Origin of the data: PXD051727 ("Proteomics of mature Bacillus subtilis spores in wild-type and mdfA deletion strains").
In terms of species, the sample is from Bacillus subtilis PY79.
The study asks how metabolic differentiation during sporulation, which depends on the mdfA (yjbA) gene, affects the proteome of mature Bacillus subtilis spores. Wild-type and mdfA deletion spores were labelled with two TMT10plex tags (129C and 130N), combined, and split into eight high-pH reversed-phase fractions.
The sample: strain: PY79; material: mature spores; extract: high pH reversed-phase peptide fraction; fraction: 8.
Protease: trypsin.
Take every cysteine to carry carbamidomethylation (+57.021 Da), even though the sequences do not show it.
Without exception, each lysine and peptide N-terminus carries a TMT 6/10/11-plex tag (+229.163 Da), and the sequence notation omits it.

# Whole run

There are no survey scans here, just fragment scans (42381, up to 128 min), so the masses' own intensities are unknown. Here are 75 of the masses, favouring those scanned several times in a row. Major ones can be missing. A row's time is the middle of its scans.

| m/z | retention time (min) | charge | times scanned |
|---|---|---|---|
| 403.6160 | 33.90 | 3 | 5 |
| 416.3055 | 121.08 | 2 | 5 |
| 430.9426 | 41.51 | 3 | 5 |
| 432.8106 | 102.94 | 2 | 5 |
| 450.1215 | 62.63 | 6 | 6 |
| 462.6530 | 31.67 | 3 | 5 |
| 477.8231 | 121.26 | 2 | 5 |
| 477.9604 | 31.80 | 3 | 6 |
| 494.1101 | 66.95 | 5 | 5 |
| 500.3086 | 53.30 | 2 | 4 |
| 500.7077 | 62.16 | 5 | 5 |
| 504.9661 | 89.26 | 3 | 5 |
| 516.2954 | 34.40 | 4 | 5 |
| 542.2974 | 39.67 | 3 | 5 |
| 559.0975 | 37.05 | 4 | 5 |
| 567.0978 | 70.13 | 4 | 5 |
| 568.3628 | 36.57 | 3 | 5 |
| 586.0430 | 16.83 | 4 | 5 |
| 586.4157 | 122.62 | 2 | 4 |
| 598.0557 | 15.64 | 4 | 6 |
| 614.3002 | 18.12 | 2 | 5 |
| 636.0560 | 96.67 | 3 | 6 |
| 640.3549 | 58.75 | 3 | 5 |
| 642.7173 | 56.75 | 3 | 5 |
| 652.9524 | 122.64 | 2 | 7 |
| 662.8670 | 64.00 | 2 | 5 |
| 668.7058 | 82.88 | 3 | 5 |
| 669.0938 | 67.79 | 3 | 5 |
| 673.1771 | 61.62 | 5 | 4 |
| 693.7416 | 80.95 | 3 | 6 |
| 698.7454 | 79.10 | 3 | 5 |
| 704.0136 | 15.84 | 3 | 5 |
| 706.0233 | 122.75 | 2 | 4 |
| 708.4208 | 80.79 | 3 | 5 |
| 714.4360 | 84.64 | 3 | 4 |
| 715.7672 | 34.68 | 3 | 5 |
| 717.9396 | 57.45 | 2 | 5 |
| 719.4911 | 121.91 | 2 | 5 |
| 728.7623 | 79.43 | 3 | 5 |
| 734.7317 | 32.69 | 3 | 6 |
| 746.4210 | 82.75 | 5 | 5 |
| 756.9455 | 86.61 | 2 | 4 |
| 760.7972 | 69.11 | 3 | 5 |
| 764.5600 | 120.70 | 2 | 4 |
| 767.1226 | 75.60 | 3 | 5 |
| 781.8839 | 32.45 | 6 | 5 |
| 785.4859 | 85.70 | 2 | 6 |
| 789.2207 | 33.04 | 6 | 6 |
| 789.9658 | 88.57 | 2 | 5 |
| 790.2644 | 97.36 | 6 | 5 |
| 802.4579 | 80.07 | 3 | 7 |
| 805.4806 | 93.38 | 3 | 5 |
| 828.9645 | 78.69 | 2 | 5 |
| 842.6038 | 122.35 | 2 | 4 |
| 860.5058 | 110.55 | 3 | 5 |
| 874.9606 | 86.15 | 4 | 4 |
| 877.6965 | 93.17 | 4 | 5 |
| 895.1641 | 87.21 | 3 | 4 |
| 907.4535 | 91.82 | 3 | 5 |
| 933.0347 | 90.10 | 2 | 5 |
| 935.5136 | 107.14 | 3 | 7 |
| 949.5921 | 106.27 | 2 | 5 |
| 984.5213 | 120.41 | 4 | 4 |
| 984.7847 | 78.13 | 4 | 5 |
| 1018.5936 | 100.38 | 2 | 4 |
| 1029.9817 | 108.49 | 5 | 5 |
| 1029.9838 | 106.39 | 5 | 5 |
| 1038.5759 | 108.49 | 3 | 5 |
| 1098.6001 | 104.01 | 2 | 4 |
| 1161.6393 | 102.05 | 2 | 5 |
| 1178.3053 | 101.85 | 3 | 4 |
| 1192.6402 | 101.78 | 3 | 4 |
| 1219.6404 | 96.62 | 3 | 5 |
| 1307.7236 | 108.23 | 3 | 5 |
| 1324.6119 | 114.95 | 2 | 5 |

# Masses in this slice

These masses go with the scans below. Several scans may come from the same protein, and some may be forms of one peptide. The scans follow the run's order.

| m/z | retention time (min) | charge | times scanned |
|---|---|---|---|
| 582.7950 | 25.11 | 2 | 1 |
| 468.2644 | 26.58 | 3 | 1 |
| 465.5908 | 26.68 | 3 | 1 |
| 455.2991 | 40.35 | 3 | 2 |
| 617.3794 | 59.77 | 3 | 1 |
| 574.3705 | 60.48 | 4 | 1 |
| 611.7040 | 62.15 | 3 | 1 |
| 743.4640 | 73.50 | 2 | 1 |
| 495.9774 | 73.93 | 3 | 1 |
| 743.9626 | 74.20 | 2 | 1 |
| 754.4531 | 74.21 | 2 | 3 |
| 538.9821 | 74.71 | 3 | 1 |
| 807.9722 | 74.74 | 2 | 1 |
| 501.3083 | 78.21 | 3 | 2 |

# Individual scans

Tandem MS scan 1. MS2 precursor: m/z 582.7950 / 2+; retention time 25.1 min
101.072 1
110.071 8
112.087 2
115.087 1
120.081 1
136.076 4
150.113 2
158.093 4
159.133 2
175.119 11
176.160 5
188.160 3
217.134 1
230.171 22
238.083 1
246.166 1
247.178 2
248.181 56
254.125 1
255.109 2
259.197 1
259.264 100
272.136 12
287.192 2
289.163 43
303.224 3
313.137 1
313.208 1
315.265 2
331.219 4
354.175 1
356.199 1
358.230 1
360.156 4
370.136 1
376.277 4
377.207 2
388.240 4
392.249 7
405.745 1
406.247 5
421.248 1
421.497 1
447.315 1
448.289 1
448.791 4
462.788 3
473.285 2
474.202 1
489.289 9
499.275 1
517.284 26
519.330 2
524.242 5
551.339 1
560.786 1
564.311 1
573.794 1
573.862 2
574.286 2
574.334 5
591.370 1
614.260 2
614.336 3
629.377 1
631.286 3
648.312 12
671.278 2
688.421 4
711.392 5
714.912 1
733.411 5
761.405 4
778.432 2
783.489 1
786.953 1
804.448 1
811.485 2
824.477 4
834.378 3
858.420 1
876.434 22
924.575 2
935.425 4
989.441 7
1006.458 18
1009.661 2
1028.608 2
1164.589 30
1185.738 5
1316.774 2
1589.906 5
Explained peaks: 175.119 y(1) +R | 289.163 y(2) +N | 648.312 y(5) +PFD | 834.378 y(7) +GE | 331.219 b(1) +T | 388.240 b(2) +G | 517.284 b(3) +E | 614.336 b(4) +P | 761.405 b(5) +F | 876.434 b(6) +D | 158.093 y(1)-NH3 | 272.136 y(2)-NH3 | 631.286 y(5)-NH3 | 499.275 b(3)-H2O | 858.420 b(6)-H2O | 303.224 a(1) | 489.289 a(3) | 733.411 a(5) | 573.794 parent-H2O(2+) | 574.286 parent-NH3(2+) | 1164.589 parent | 360.156 int. PFD | 474.202 int. PFDN | 112.087 Imm-R-NH3 | 120.081 Imm-F | 230.171 whole tag
Candidate peptides:
1. TGEPFDNR, 99%
From: DNA-directed RNA polymerase subunit beta (rpoB, P37870)

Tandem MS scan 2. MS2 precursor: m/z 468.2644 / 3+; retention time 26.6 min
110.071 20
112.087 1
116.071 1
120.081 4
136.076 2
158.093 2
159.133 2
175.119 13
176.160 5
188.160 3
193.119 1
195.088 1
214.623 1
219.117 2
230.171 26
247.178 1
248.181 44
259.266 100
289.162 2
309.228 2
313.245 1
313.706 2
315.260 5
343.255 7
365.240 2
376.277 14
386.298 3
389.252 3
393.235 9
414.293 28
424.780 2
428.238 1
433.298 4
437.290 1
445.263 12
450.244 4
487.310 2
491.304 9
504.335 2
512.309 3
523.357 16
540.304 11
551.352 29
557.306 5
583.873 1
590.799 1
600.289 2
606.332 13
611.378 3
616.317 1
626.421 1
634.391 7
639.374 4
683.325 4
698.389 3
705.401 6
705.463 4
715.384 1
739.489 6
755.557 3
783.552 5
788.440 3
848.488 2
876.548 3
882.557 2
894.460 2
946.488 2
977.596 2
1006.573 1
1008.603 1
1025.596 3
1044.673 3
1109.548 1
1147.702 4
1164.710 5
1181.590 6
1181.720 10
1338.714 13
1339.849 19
Explained peaks: 376.277 y(1) +K | 491.304 y(2) +D | 606.332 y(3) +D | 705.401 y(4) +V | 343.255 b(1) +L | 414.293 b(2) +A | 551.352 b(3) +H | 698.389 b(4) +M[+15.9949] | 788.440 y(5)-CH4SO | 634.391 b(4)-CH4SO | 848.488 b(6)-CH4SO | 315.260 a(1) | 386.298 a(2) | 523.357 a(3) | 110.071 Imm-H | 230.171 whole tag
Candidate peptides:
1. LAHM[+15.9949]VDDK, 99%
From: DNA-directed RNA polymerase subunit beta (rpoB, P37870)

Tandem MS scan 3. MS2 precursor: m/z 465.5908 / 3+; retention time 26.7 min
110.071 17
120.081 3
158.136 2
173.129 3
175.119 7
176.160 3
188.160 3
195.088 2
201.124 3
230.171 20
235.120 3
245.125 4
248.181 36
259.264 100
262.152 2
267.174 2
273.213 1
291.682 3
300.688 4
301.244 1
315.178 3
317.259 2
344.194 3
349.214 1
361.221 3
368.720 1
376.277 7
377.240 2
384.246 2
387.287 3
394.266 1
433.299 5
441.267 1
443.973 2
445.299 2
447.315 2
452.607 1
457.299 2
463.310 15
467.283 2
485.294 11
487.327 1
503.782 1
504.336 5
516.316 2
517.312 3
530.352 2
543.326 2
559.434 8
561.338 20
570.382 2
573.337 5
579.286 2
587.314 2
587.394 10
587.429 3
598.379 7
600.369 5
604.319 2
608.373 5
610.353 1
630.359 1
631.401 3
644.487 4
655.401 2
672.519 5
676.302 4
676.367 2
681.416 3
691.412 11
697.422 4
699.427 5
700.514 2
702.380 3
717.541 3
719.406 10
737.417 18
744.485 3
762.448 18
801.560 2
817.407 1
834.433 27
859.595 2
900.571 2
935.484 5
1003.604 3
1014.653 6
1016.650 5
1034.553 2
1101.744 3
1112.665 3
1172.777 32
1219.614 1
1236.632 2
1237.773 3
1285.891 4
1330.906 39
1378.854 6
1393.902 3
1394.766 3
Explained peaks: 175.119 y(1) +R | 262.152 y(2) +S | 361.221 y(3) +V | 561.338 y(5) +TV | 676.367 y(6) +N[+0.9840] | 377.240 b(1) +F | 267.174 b(2)(2+) +R | 719.406 b(4) +GE | 834.433 b(5) +N[+0.9840] | 935.484 b(6) +T | 1034.553 b(7) +V | 245.125 y(2)-NH3 | 344.194 y(3)-NH3 | 543.326 y(5)-H2O | 516.316 b(2)-NH3 | 573.337 b(3)-NH3 | 702.380 b(4)-NH3 | 817.407 b(5)-NH3 | 691.412 a(4) | 1394.766 parent | 120.081 Imm-F | 230.171 whole tag
Candidate peptides:
1. FRGEN[+0.9840]TVVSR, 99%
From: DNA-directed RNA polymerase subunit beta (rpoB, P37870)

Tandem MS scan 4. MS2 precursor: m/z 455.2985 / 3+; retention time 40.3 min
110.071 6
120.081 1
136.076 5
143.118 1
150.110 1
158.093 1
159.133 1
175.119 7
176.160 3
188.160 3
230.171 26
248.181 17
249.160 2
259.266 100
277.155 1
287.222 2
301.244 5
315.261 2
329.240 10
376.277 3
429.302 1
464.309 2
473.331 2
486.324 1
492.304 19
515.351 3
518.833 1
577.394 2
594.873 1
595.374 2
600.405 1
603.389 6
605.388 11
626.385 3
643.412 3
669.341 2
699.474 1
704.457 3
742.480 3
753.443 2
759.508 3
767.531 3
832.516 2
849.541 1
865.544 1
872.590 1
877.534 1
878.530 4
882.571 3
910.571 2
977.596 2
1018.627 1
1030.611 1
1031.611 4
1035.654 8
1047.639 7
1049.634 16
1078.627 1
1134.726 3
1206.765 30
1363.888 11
Explained peaks: 175.119 y(1) +R | 759.508 y(4) +VQK | 872.590 y(5) +I | 1035.654 y(6) +Y | 329.240 b(1) +V | 492.304 b(2) +Y | 605.388 b(3) +I | 704.457 b(4) +V | 832.516 b(5) +Q | 158.093 y(1)-NH3 | 515.351 y(2)-NH3 | 643.412 y(3)-NH3 | 742.480 y(4)-NH3 | 1018.627 y(6)-NH3 | 301.244 a(1) | 464.309 a(2) | 577.394 a(3) | 1363.888 parent | 136.076 Imm-Y | 230.171 whole tag
Candidate peptides:
1. VYIVQKR, 99%
From: DNA-directed RNA polymerase subunit beta (rpoB, P37870)

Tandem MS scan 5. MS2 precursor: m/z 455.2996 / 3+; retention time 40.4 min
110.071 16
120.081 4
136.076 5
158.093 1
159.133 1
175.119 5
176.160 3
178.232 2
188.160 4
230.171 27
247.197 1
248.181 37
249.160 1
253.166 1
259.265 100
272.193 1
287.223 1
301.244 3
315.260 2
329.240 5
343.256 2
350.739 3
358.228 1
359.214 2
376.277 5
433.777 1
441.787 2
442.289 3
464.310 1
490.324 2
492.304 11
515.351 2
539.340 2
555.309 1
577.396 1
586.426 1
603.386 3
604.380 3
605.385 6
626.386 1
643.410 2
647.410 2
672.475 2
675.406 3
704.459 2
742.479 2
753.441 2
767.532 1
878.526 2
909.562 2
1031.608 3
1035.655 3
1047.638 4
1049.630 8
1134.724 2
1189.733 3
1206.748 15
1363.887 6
The same precursor as scan 4 and at about the same time. The peaks in common include that scan's b(1), b(2), b(3), b(4), y(1) and y(6).
Explained peaks: 175.119 y(1) +R | 1035.655 y(6) | 329.240 b(1) +V | 492.304 b(2) +Y | 605.385 b(3) +I | 704.459 b(4) +V | 158.093 y(1)-NH3 | 515.351 y(2)-NH3 | 643.410 y(3)-NH3 | 742.479 y(4)-NH3 | 301.244 a(1) | 464.310 a(2) | 577.396 a(3) | 1363.887 parent | 136.076 Imm-Y | 230.171 whole tag
Candidate peptides:
1. VYIVQKR, 90%
From: DNA-directed RNA polymerase subunit beta (rpoB, P37870)

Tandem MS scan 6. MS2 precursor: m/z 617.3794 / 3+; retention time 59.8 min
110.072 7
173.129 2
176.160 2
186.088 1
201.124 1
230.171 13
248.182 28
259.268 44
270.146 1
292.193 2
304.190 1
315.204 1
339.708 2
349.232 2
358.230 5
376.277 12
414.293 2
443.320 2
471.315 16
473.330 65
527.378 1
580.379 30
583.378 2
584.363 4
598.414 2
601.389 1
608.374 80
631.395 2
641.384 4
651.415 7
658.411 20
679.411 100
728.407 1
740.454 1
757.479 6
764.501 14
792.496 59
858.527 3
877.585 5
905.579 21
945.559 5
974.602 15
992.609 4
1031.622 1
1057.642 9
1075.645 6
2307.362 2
Explained peaks: 376.277 y(1) +K | 473.330 y(2) +P | 601.389 y(3) +Q | 658.411 y(4) +G | 757.479 y(5) +V | 858.527 y(6) +T | 945.559 y(7) +S | 358.230 b(1) +Q | 471.315 b(2) +L | 608.374 b(3) +H | 679.411 b(4) +A | 792.496 b(5) +L | 905.579 b(6) +L | 992.609 b(7) +S | 583.378 y(3)-H2O | 584.363 y(3)-NH3 | 641.384 y(4)-NH3 | 740.454 y(5)-NH3 | 974.602 b(7)-H2O | 1075.645 b(8)-H2O | 443.320 a(2) | 580.379 a(3) | 651.415 a(4) | 764.501 a(5) | 877.585 a(6) | 173.129 int. LS-CO | 186.088 int. GQ | 201.124 int. LS | 110.072 Imm-H | 230.171 whole tag
Candidate peptides:
1. QLHALLSTVGQPK, 99%
From: tRNA threonylcarbamoyladenosine dehydratase (tcdA, O32037)

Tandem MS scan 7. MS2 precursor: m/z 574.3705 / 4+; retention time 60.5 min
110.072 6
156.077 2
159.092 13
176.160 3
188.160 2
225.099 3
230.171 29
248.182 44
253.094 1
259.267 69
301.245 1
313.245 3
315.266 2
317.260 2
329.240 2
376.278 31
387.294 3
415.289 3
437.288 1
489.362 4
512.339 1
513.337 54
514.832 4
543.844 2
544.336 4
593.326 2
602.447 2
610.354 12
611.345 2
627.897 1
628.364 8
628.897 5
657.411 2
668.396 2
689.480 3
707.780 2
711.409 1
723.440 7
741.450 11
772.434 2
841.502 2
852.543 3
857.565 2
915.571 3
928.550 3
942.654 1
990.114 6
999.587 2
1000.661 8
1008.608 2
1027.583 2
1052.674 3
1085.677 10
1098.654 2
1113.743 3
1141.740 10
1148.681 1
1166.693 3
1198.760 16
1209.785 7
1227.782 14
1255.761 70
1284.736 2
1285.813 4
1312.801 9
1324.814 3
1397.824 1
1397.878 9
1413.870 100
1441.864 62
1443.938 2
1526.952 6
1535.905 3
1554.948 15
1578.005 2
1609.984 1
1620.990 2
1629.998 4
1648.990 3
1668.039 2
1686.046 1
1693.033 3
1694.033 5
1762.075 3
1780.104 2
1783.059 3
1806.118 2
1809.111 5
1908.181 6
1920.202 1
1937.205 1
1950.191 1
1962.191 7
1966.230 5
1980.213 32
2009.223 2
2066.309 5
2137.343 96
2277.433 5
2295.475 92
Explained peaks: 376.278 y(1) +K | 489.362 y(2) +L | 602.447 y(3) +L | 689.480 y(4) +S | 852.543 y(5) +Y | 1966.230 y(11) | 329.240 b(1) +V | 857.565 b(4) +KGN | 1085.677 b(6) +LD | 1693.033 b(9) +KYS | 1806.118 b(10) +L | 301.245 a(1) | 230.171 whole tag | 1694.033 b(9) M+1
Candidate peptides:
1. VKGNLDKYSLLK, 90%
From: DNA-directed RNA polymerase subunit beta (rpoB, P37870)

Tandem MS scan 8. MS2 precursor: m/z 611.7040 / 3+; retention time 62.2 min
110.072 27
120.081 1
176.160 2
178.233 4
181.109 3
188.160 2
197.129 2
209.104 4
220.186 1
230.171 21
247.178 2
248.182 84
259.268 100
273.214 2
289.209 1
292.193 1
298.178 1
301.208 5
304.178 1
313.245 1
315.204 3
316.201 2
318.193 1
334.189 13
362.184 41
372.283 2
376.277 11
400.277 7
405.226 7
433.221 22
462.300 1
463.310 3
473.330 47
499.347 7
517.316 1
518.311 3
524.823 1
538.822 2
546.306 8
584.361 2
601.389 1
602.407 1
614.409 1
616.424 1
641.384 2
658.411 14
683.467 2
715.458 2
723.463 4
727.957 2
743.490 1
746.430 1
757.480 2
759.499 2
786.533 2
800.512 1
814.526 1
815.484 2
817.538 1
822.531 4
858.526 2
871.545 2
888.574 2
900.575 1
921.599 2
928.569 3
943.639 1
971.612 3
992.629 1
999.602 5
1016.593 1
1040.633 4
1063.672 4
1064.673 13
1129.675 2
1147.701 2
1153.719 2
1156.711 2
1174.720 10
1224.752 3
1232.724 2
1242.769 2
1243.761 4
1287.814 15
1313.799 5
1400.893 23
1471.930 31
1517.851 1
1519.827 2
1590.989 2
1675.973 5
Relative to scan 6, this peptide measures about 17.03 Da lighter. The peaks in common include scan 6's y(1), y(2), y(3), y(4), y(5) and y(6).
Explained peaks: 376.277 y(1) +K | 473.330 y(2) +P | 601.389 y(3) +Q | 658.411 y(4) +G | 757.480 y(5) +V | 858.526 y(6) +T | 1242.769 y(10) | 538.822 b(8)(2+) | 1232.724 b(10) +VG | 584.361 y(3)-NH3 | 641.384 y(4)-NH3 | 1040.633 y(8)-H2O | 1153.719 y(9)-H2O | 1224.752 y(10)-H2O | 110.072 Imm-H | 230.171 whole tag | 1243.761 y(10) M+1
Candidate peptides:
1. Q[-17.0265]LHALLSTVGQPK, 70%
2. anything else, 30%
From: tRNA threonylcarbamoyladenosine dehydratase (tcdA, O32037), if the peptide is right

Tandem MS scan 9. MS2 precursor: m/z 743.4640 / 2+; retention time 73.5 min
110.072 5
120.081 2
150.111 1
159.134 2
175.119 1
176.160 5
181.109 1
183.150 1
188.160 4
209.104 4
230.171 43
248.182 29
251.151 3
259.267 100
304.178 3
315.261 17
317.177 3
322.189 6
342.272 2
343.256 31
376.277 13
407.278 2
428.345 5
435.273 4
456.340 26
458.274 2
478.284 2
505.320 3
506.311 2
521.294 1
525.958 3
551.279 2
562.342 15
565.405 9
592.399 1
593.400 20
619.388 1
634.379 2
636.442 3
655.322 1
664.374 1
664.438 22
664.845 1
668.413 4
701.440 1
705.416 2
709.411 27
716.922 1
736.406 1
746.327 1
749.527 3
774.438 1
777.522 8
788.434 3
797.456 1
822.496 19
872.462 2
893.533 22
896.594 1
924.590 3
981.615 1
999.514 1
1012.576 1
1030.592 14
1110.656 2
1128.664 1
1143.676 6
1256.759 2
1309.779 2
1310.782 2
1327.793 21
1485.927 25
Explained peaks: 376.277 y(1) +K | 505.320 y(2) +E | 562.342 y(3) +G | 709.411 y(4) +F | 822.496 y(5) +I | 893.533 y(6) +A | 1030.592 y(7) +H | 1143.676 y(8) +L | 343.256 b(1) +L | 456.340 b(2) +L | 593.400 b(3) +H | 664.438 b(4) +A | 777.522 b(5) +I | 924.590 b(6) +F | 981.615 b(7) +G | 1110.656 b(8) +E | 1012.576 y(7)-H2O | 315.261 a(1) | 428.345 a(2) | 565.405 a(3) | 636.442 a(4) | 749.527 a(5) | 896.594 a(6) | 1485.927 parent | 181.109 int. HA-CO | 209.104 int. HA | 251.151 int. LH | 322.189 int. LHA | 435.273 int. LHAI | 110.072 Imm-H | 120.081 Imm-F | 230.171 whole tag
Candidate peptides:
1. LLHAIFGEK, 99%
From: DNA-directed RNA polymerase subunit beta (rpoB, P37870)

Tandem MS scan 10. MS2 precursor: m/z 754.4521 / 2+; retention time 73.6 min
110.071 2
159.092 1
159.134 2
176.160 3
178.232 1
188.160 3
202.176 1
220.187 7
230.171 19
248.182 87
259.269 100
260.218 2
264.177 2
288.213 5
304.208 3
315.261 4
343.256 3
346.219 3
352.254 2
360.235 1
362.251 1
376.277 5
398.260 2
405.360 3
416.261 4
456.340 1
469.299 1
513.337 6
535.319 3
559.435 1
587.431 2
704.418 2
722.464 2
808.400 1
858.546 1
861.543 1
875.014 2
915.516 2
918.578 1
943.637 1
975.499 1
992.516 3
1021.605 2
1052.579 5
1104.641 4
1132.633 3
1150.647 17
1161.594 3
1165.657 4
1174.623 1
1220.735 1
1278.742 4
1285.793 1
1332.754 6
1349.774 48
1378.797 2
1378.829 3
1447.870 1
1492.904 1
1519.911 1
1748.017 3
Explained peaks: 376.277 y(1) +K | 915.516 y(6) | 1052.579 y(7) +H | 1165.657 y(8) +L | 343.256 b(1) +L | 456.340 b(2) +L | 1132.633 b(8) | 315.261 a(1) | 1104.641 a(8) | 110.071 Imm-H | 230.171 whole tag
Candidate peptides:
1. LLHAIFGEK plus a sodium ion in place of a proton (+21.982 Da), site not determined, 40%
2. anything else, 60%
From: DNA-directed RNA polymerase subunit beta (rpoB, P37870), if the peptide is right

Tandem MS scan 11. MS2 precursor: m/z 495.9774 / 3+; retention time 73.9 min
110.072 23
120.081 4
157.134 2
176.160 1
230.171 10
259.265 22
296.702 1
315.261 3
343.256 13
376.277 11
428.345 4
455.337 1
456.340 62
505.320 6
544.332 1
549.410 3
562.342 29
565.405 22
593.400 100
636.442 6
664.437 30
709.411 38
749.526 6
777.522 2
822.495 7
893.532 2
Same neutral mass as scan 9, at another charge and at about the same time. The peaks in common include that scan's b(4), b(5), y(1), y(2), y(3), y(4), y(5) and y(6).
Explained peaks: 376.277 y(1) +K | 505.320 y(2) +E | 562.342 y(3) +G | 709.411 y(4) +F | 822.495 y(5) +I | 893.532 y(6) +A | 343.256 b(1) +L | 456.340 b(2) +L | 593.400 b(3) +H | 664.437 b(4) +A | 777.522 b(5) +I | 544.332 y(3)-H2O | 315.261 a(1) | 428.345 a(2) | 565.405 a(3) | 636.442 a(4) | 749.526 a(5) | 110.072 Imm-H | 120.081 Imm-F | 230.171 whole tag
Candidate peptides:
1. LLHAIFGEK, 99%
From: DNA-directed RNA polymerase subunit beta (rpoB, P37870)

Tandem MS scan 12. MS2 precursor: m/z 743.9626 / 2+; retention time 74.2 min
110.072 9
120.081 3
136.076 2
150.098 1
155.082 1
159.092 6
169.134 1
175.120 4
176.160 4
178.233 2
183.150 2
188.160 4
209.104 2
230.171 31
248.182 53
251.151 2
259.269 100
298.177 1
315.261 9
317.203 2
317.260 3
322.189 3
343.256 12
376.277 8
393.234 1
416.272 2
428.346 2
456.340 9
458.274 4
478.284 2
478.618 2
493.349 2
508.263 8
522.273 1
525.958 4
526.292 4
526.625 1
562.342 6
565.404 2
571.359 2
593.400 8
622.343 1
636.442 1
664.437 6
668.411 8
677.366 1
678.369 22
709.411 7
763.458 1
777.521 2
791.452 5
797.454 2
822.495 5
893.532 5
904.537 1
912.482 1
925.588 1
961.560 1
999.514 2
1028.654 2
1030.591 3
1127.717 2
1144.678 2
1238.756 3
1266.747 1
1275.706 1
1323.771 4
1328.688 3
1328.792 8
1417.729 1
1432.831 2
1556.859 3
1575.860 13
Explained peaks: 376.277 y(1) +K | 562.342 y(3) +GE | 709.411 y(4) +F | 822.495 y(5) +I | 893.532 y(6) +A | 1030.591 y(7) +H | 343.256 b(1) +L | 456.340 b(2) +L | 593.400 b(3) +H | 664.437 b(4) +A | 777.521 b(5) +I | 315.261 a(1) | 428.346 a(2) | 565.404 a(3) | 636.442 a(4) | 322.189 int. LHA | 110.072 Imm-H | 120.081 Imm-F | 230.171 whole tag
Candidate peptides:
1. LLHAIFGEK via the M+1 peak, 99%
From: DNA-directed RNA polymerase subunit beta (rpoB, P37870)

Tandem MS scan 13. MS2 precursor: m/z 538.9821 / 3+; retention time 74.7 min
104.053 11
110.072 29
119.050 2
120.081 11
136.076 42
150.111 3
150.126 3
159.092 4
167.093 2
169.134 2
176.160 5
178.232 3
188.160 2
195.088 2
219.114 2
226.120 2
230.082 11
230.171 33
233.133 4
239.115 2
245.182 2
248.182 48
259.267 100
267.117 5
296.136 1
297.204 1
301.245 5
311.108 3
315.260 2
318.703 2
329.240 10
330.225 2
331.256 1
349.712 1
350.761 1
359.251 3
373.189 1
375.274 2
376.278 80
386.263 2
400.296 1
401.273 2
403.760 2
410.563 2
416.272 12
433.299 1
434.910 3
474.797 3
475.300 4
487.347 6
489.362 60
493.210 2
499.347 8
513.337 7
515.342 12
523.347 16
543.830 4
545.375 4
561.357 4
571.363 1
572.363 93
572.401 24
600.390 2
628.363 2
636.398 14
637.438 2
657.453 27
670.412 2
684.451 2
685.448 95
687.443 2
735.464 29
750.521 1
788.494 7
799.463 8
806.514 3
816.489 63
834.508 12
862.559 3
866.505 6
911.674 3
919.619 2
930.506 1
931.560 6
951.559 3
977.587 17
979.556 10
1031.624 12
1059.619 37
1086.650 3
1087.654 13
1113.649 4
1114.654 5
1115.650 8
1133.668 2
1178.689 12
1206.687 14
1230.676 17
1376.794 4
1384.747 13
Explained peaks: 376.278 y(1) +K | 489.362 y(2) +I | 245.182 y(2)(2+) | 636.398 y(3) +M[+15.9949] | 318.703 y(3)(2+) | 799.463 y(4) +Y | 930.506 y(5) +M | 329.240 b(1) +V | 416.272 b(2) +S | 515.342 b(3) +V | 572.363 b(4) +G | 685.448 b(5) +I | 816.489 b(6) +M | 979.556 b(7) +Y | 359.251 y(1)-NH3 | 572.401 y(3)-CH4SO | 735.464 y(4)-CH4SO | 866.505 y(5)-CH4SO | 301.245 a(1) | 487.347 a(3) | 657.453 a(5) | 788.494 a(6) | 951.559 a(7) | 311.108 int. YM[+15.9949] | 104.053 Imm-M | 136.076 Imm-Y | 230.171 whole tag
Candidate peptides:
1. VSVGIMYM[+15.9949]IK, 99%
From: DNA-directed RNA polymerase subunit beta (rpoB, P37870)

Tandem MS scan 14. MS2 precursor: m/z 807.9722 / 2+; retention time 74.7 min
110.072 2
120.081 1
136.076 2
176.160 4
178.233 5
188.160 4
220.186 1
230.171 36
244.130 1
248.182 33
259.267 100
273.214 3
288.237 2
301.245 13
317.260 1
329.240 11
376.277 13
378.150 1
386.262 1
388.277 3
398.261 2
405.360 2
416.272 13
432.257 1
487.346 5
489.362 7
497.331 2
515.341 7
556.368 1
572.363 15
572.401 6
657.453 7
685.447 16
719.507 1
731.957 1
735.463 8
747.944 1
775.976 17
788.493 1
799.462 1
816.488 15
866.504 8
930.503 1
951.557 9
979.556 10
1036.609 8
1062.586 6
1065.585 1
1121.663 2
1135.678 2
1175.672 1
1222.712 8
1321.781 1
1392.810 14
Same neutral mass as scan 13, at another charge and at about the same time. Recurring here: that scan's b(4), b(5), b(6), b(7), y(1), y(2), y(4) and y(5).
Explained peaks: 376.277 y(1) +K | 489.362 y(2) +I | 799.462 y(4) +YM[+15.9949] | 930.503 y(5) +M | 329.240 b(1) +V | 416.272 b(2) +S | 515.341 b(3) +V | 572.363 b(4) +G | 685.447 b(5) +I | 816.488 b(6) +M | 979.556 b(7) +Y | 572.401 y(3)-CH4SO | 735.463 y(4)-CH4SO | 866.504 y(5)-CH4SO | 1036.609 y(7)-CH4SO | 1135.678 y(8)-CH4SO | 1222.712 y(9)-CH4SO | 398.261 b(2)-H2O | 497.331 b(3)-H2O | 1062.586 b(8)-CH4SO | 1175.672 b(9)-CH4SO | 301.245 a(1) | 388.277 a(2) | 487.346 a(3) | 657.453 a(5) | 788.493 a(6) | 951.557 a(7) | 775.976 parent-CH4SO(2+) | 244.130 int. SVG | 136.076 Imm-Y | 230.171 whole tag
Candidate peptides:
1. VSVGIMYM[+15.9949]IK, 99%
From: DNA-directed RNA polymerase subunit beta (rpoB, P37870)

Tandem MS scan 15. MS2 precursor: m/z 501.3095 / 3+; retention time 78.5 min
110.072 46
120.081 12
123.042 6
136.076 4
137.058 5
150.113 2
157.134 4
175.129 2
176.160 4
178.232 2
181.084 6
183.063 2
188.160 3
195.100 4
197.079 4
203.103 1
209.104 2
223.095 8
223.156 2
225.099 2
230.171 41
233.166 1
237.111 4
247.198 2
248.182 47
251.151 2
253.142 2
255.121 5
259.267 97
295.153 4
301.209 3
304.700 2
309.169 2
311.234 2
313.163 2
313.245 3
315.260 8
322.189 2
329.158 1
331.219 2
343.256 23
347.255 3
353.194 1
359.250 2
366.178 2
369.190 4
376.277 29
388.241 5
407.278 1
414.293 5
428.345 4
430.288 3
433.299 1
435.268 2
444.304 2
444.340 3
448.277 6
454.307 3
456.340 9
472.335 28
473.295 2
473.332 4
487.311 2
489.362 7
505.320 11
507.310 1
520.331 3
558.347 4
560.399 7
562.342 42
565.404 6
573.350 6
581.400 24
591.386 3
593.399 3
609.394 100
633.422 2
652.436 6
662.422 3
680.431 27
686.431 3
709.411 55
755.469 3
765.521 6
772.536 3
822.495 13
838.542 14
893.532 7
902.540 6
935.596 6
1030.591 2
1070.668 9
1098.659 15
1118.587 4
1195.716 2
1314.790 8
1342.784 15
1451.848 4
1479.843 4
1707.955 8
Explained peaks: 376.277 y(1) +K | 505.320 y(2) +E | 562.342 y(3) +G | 709.411 y(4) +F | 822.495 y(5) +I | 893.532 y(6) +A | 343.256 b(1) +L | 456.340 b(2) +L | 609.394 b(3) +H[+15.9949] | 680.431 b(4) +A | 359.250 y(1)-NH3 | 487.311 y(2)-H2O | 591.386 b(3)-H2O | 662.422 b(4)-H2O | 315.260 a(1) | 428.345 a(2) | 581.400 a(3) | 652.436 a(4) | 225.099 int. H[+15.9949]A | 110.072 Imm-H | 120.081 Imm-F | 230.171 whole tag
Candidate peptides:
1. LLH[+15.9949]AIFGEK, 45%
2. anything else, 55%
From: DNA-directed RNA polymerase subunit beta (rpoB, P37870), if the peptide is right

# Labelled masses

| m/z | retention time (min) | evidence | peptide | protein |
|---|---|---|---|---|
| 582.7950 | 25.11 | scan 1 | TGEPFDNR | rpoB |
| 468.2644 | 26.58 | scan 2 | LAHM[+15.9949]VDDK | rpoB |
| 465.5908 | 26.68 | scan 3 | FRGEN[+0.9840]TVVSR | rpoB |
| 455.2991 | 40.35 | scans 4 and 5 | VYIVQKR | rpoB |
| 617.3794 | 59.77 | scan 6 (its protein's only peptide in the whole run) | QLHALLSTVGQPK | tcdA (rests on one peptide) |
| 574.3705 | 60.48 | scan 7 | VKGNLDKYSLLK | rpoB |
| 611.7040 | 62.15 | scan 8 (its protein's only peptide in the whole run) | Q[-17.0265]LHALLSTVGQPK (uncertain) | tcdA, if the peptide is right (rests on one peptide) |
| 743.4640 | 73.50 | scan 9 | LLHAIFGEK | rpoB |
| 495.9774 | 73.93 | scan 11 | LLHAIFGEK | rpoB |
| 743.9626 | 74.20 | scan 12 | LLHAIFGEK via the M+1 peak | rpoB |
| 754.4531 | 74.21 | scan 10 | LLHAIFGEK, carrying a sodium ion in place of a proton (+21.982 Da) at an undetermined site (only a guess) | rpoB, if the peptide is right |
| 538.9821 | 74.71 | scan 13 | VSVGIMYM[+15.9949]IK | rpoB |
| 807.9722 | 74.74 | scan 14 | VSVGIMYM[+15.9949]IK | rpoB |
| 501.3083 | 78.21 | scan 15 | LLH[+15.9949]AIFGEK (only a guess) | rpoB, if the peptide is right |

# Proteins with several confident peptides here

- Scans 1, 2, 3, 4, 5, 7, 9, 11, 12, 13 and 14: 7 peptides of DNA-directed RNA polymerase subunit beta (rpoB, P37870). These scans cover residues 596-605, 703-714, 860-868, 911-917 and 1022-1047 of its 1193 residues. Scans 10 and 15 may belong here too.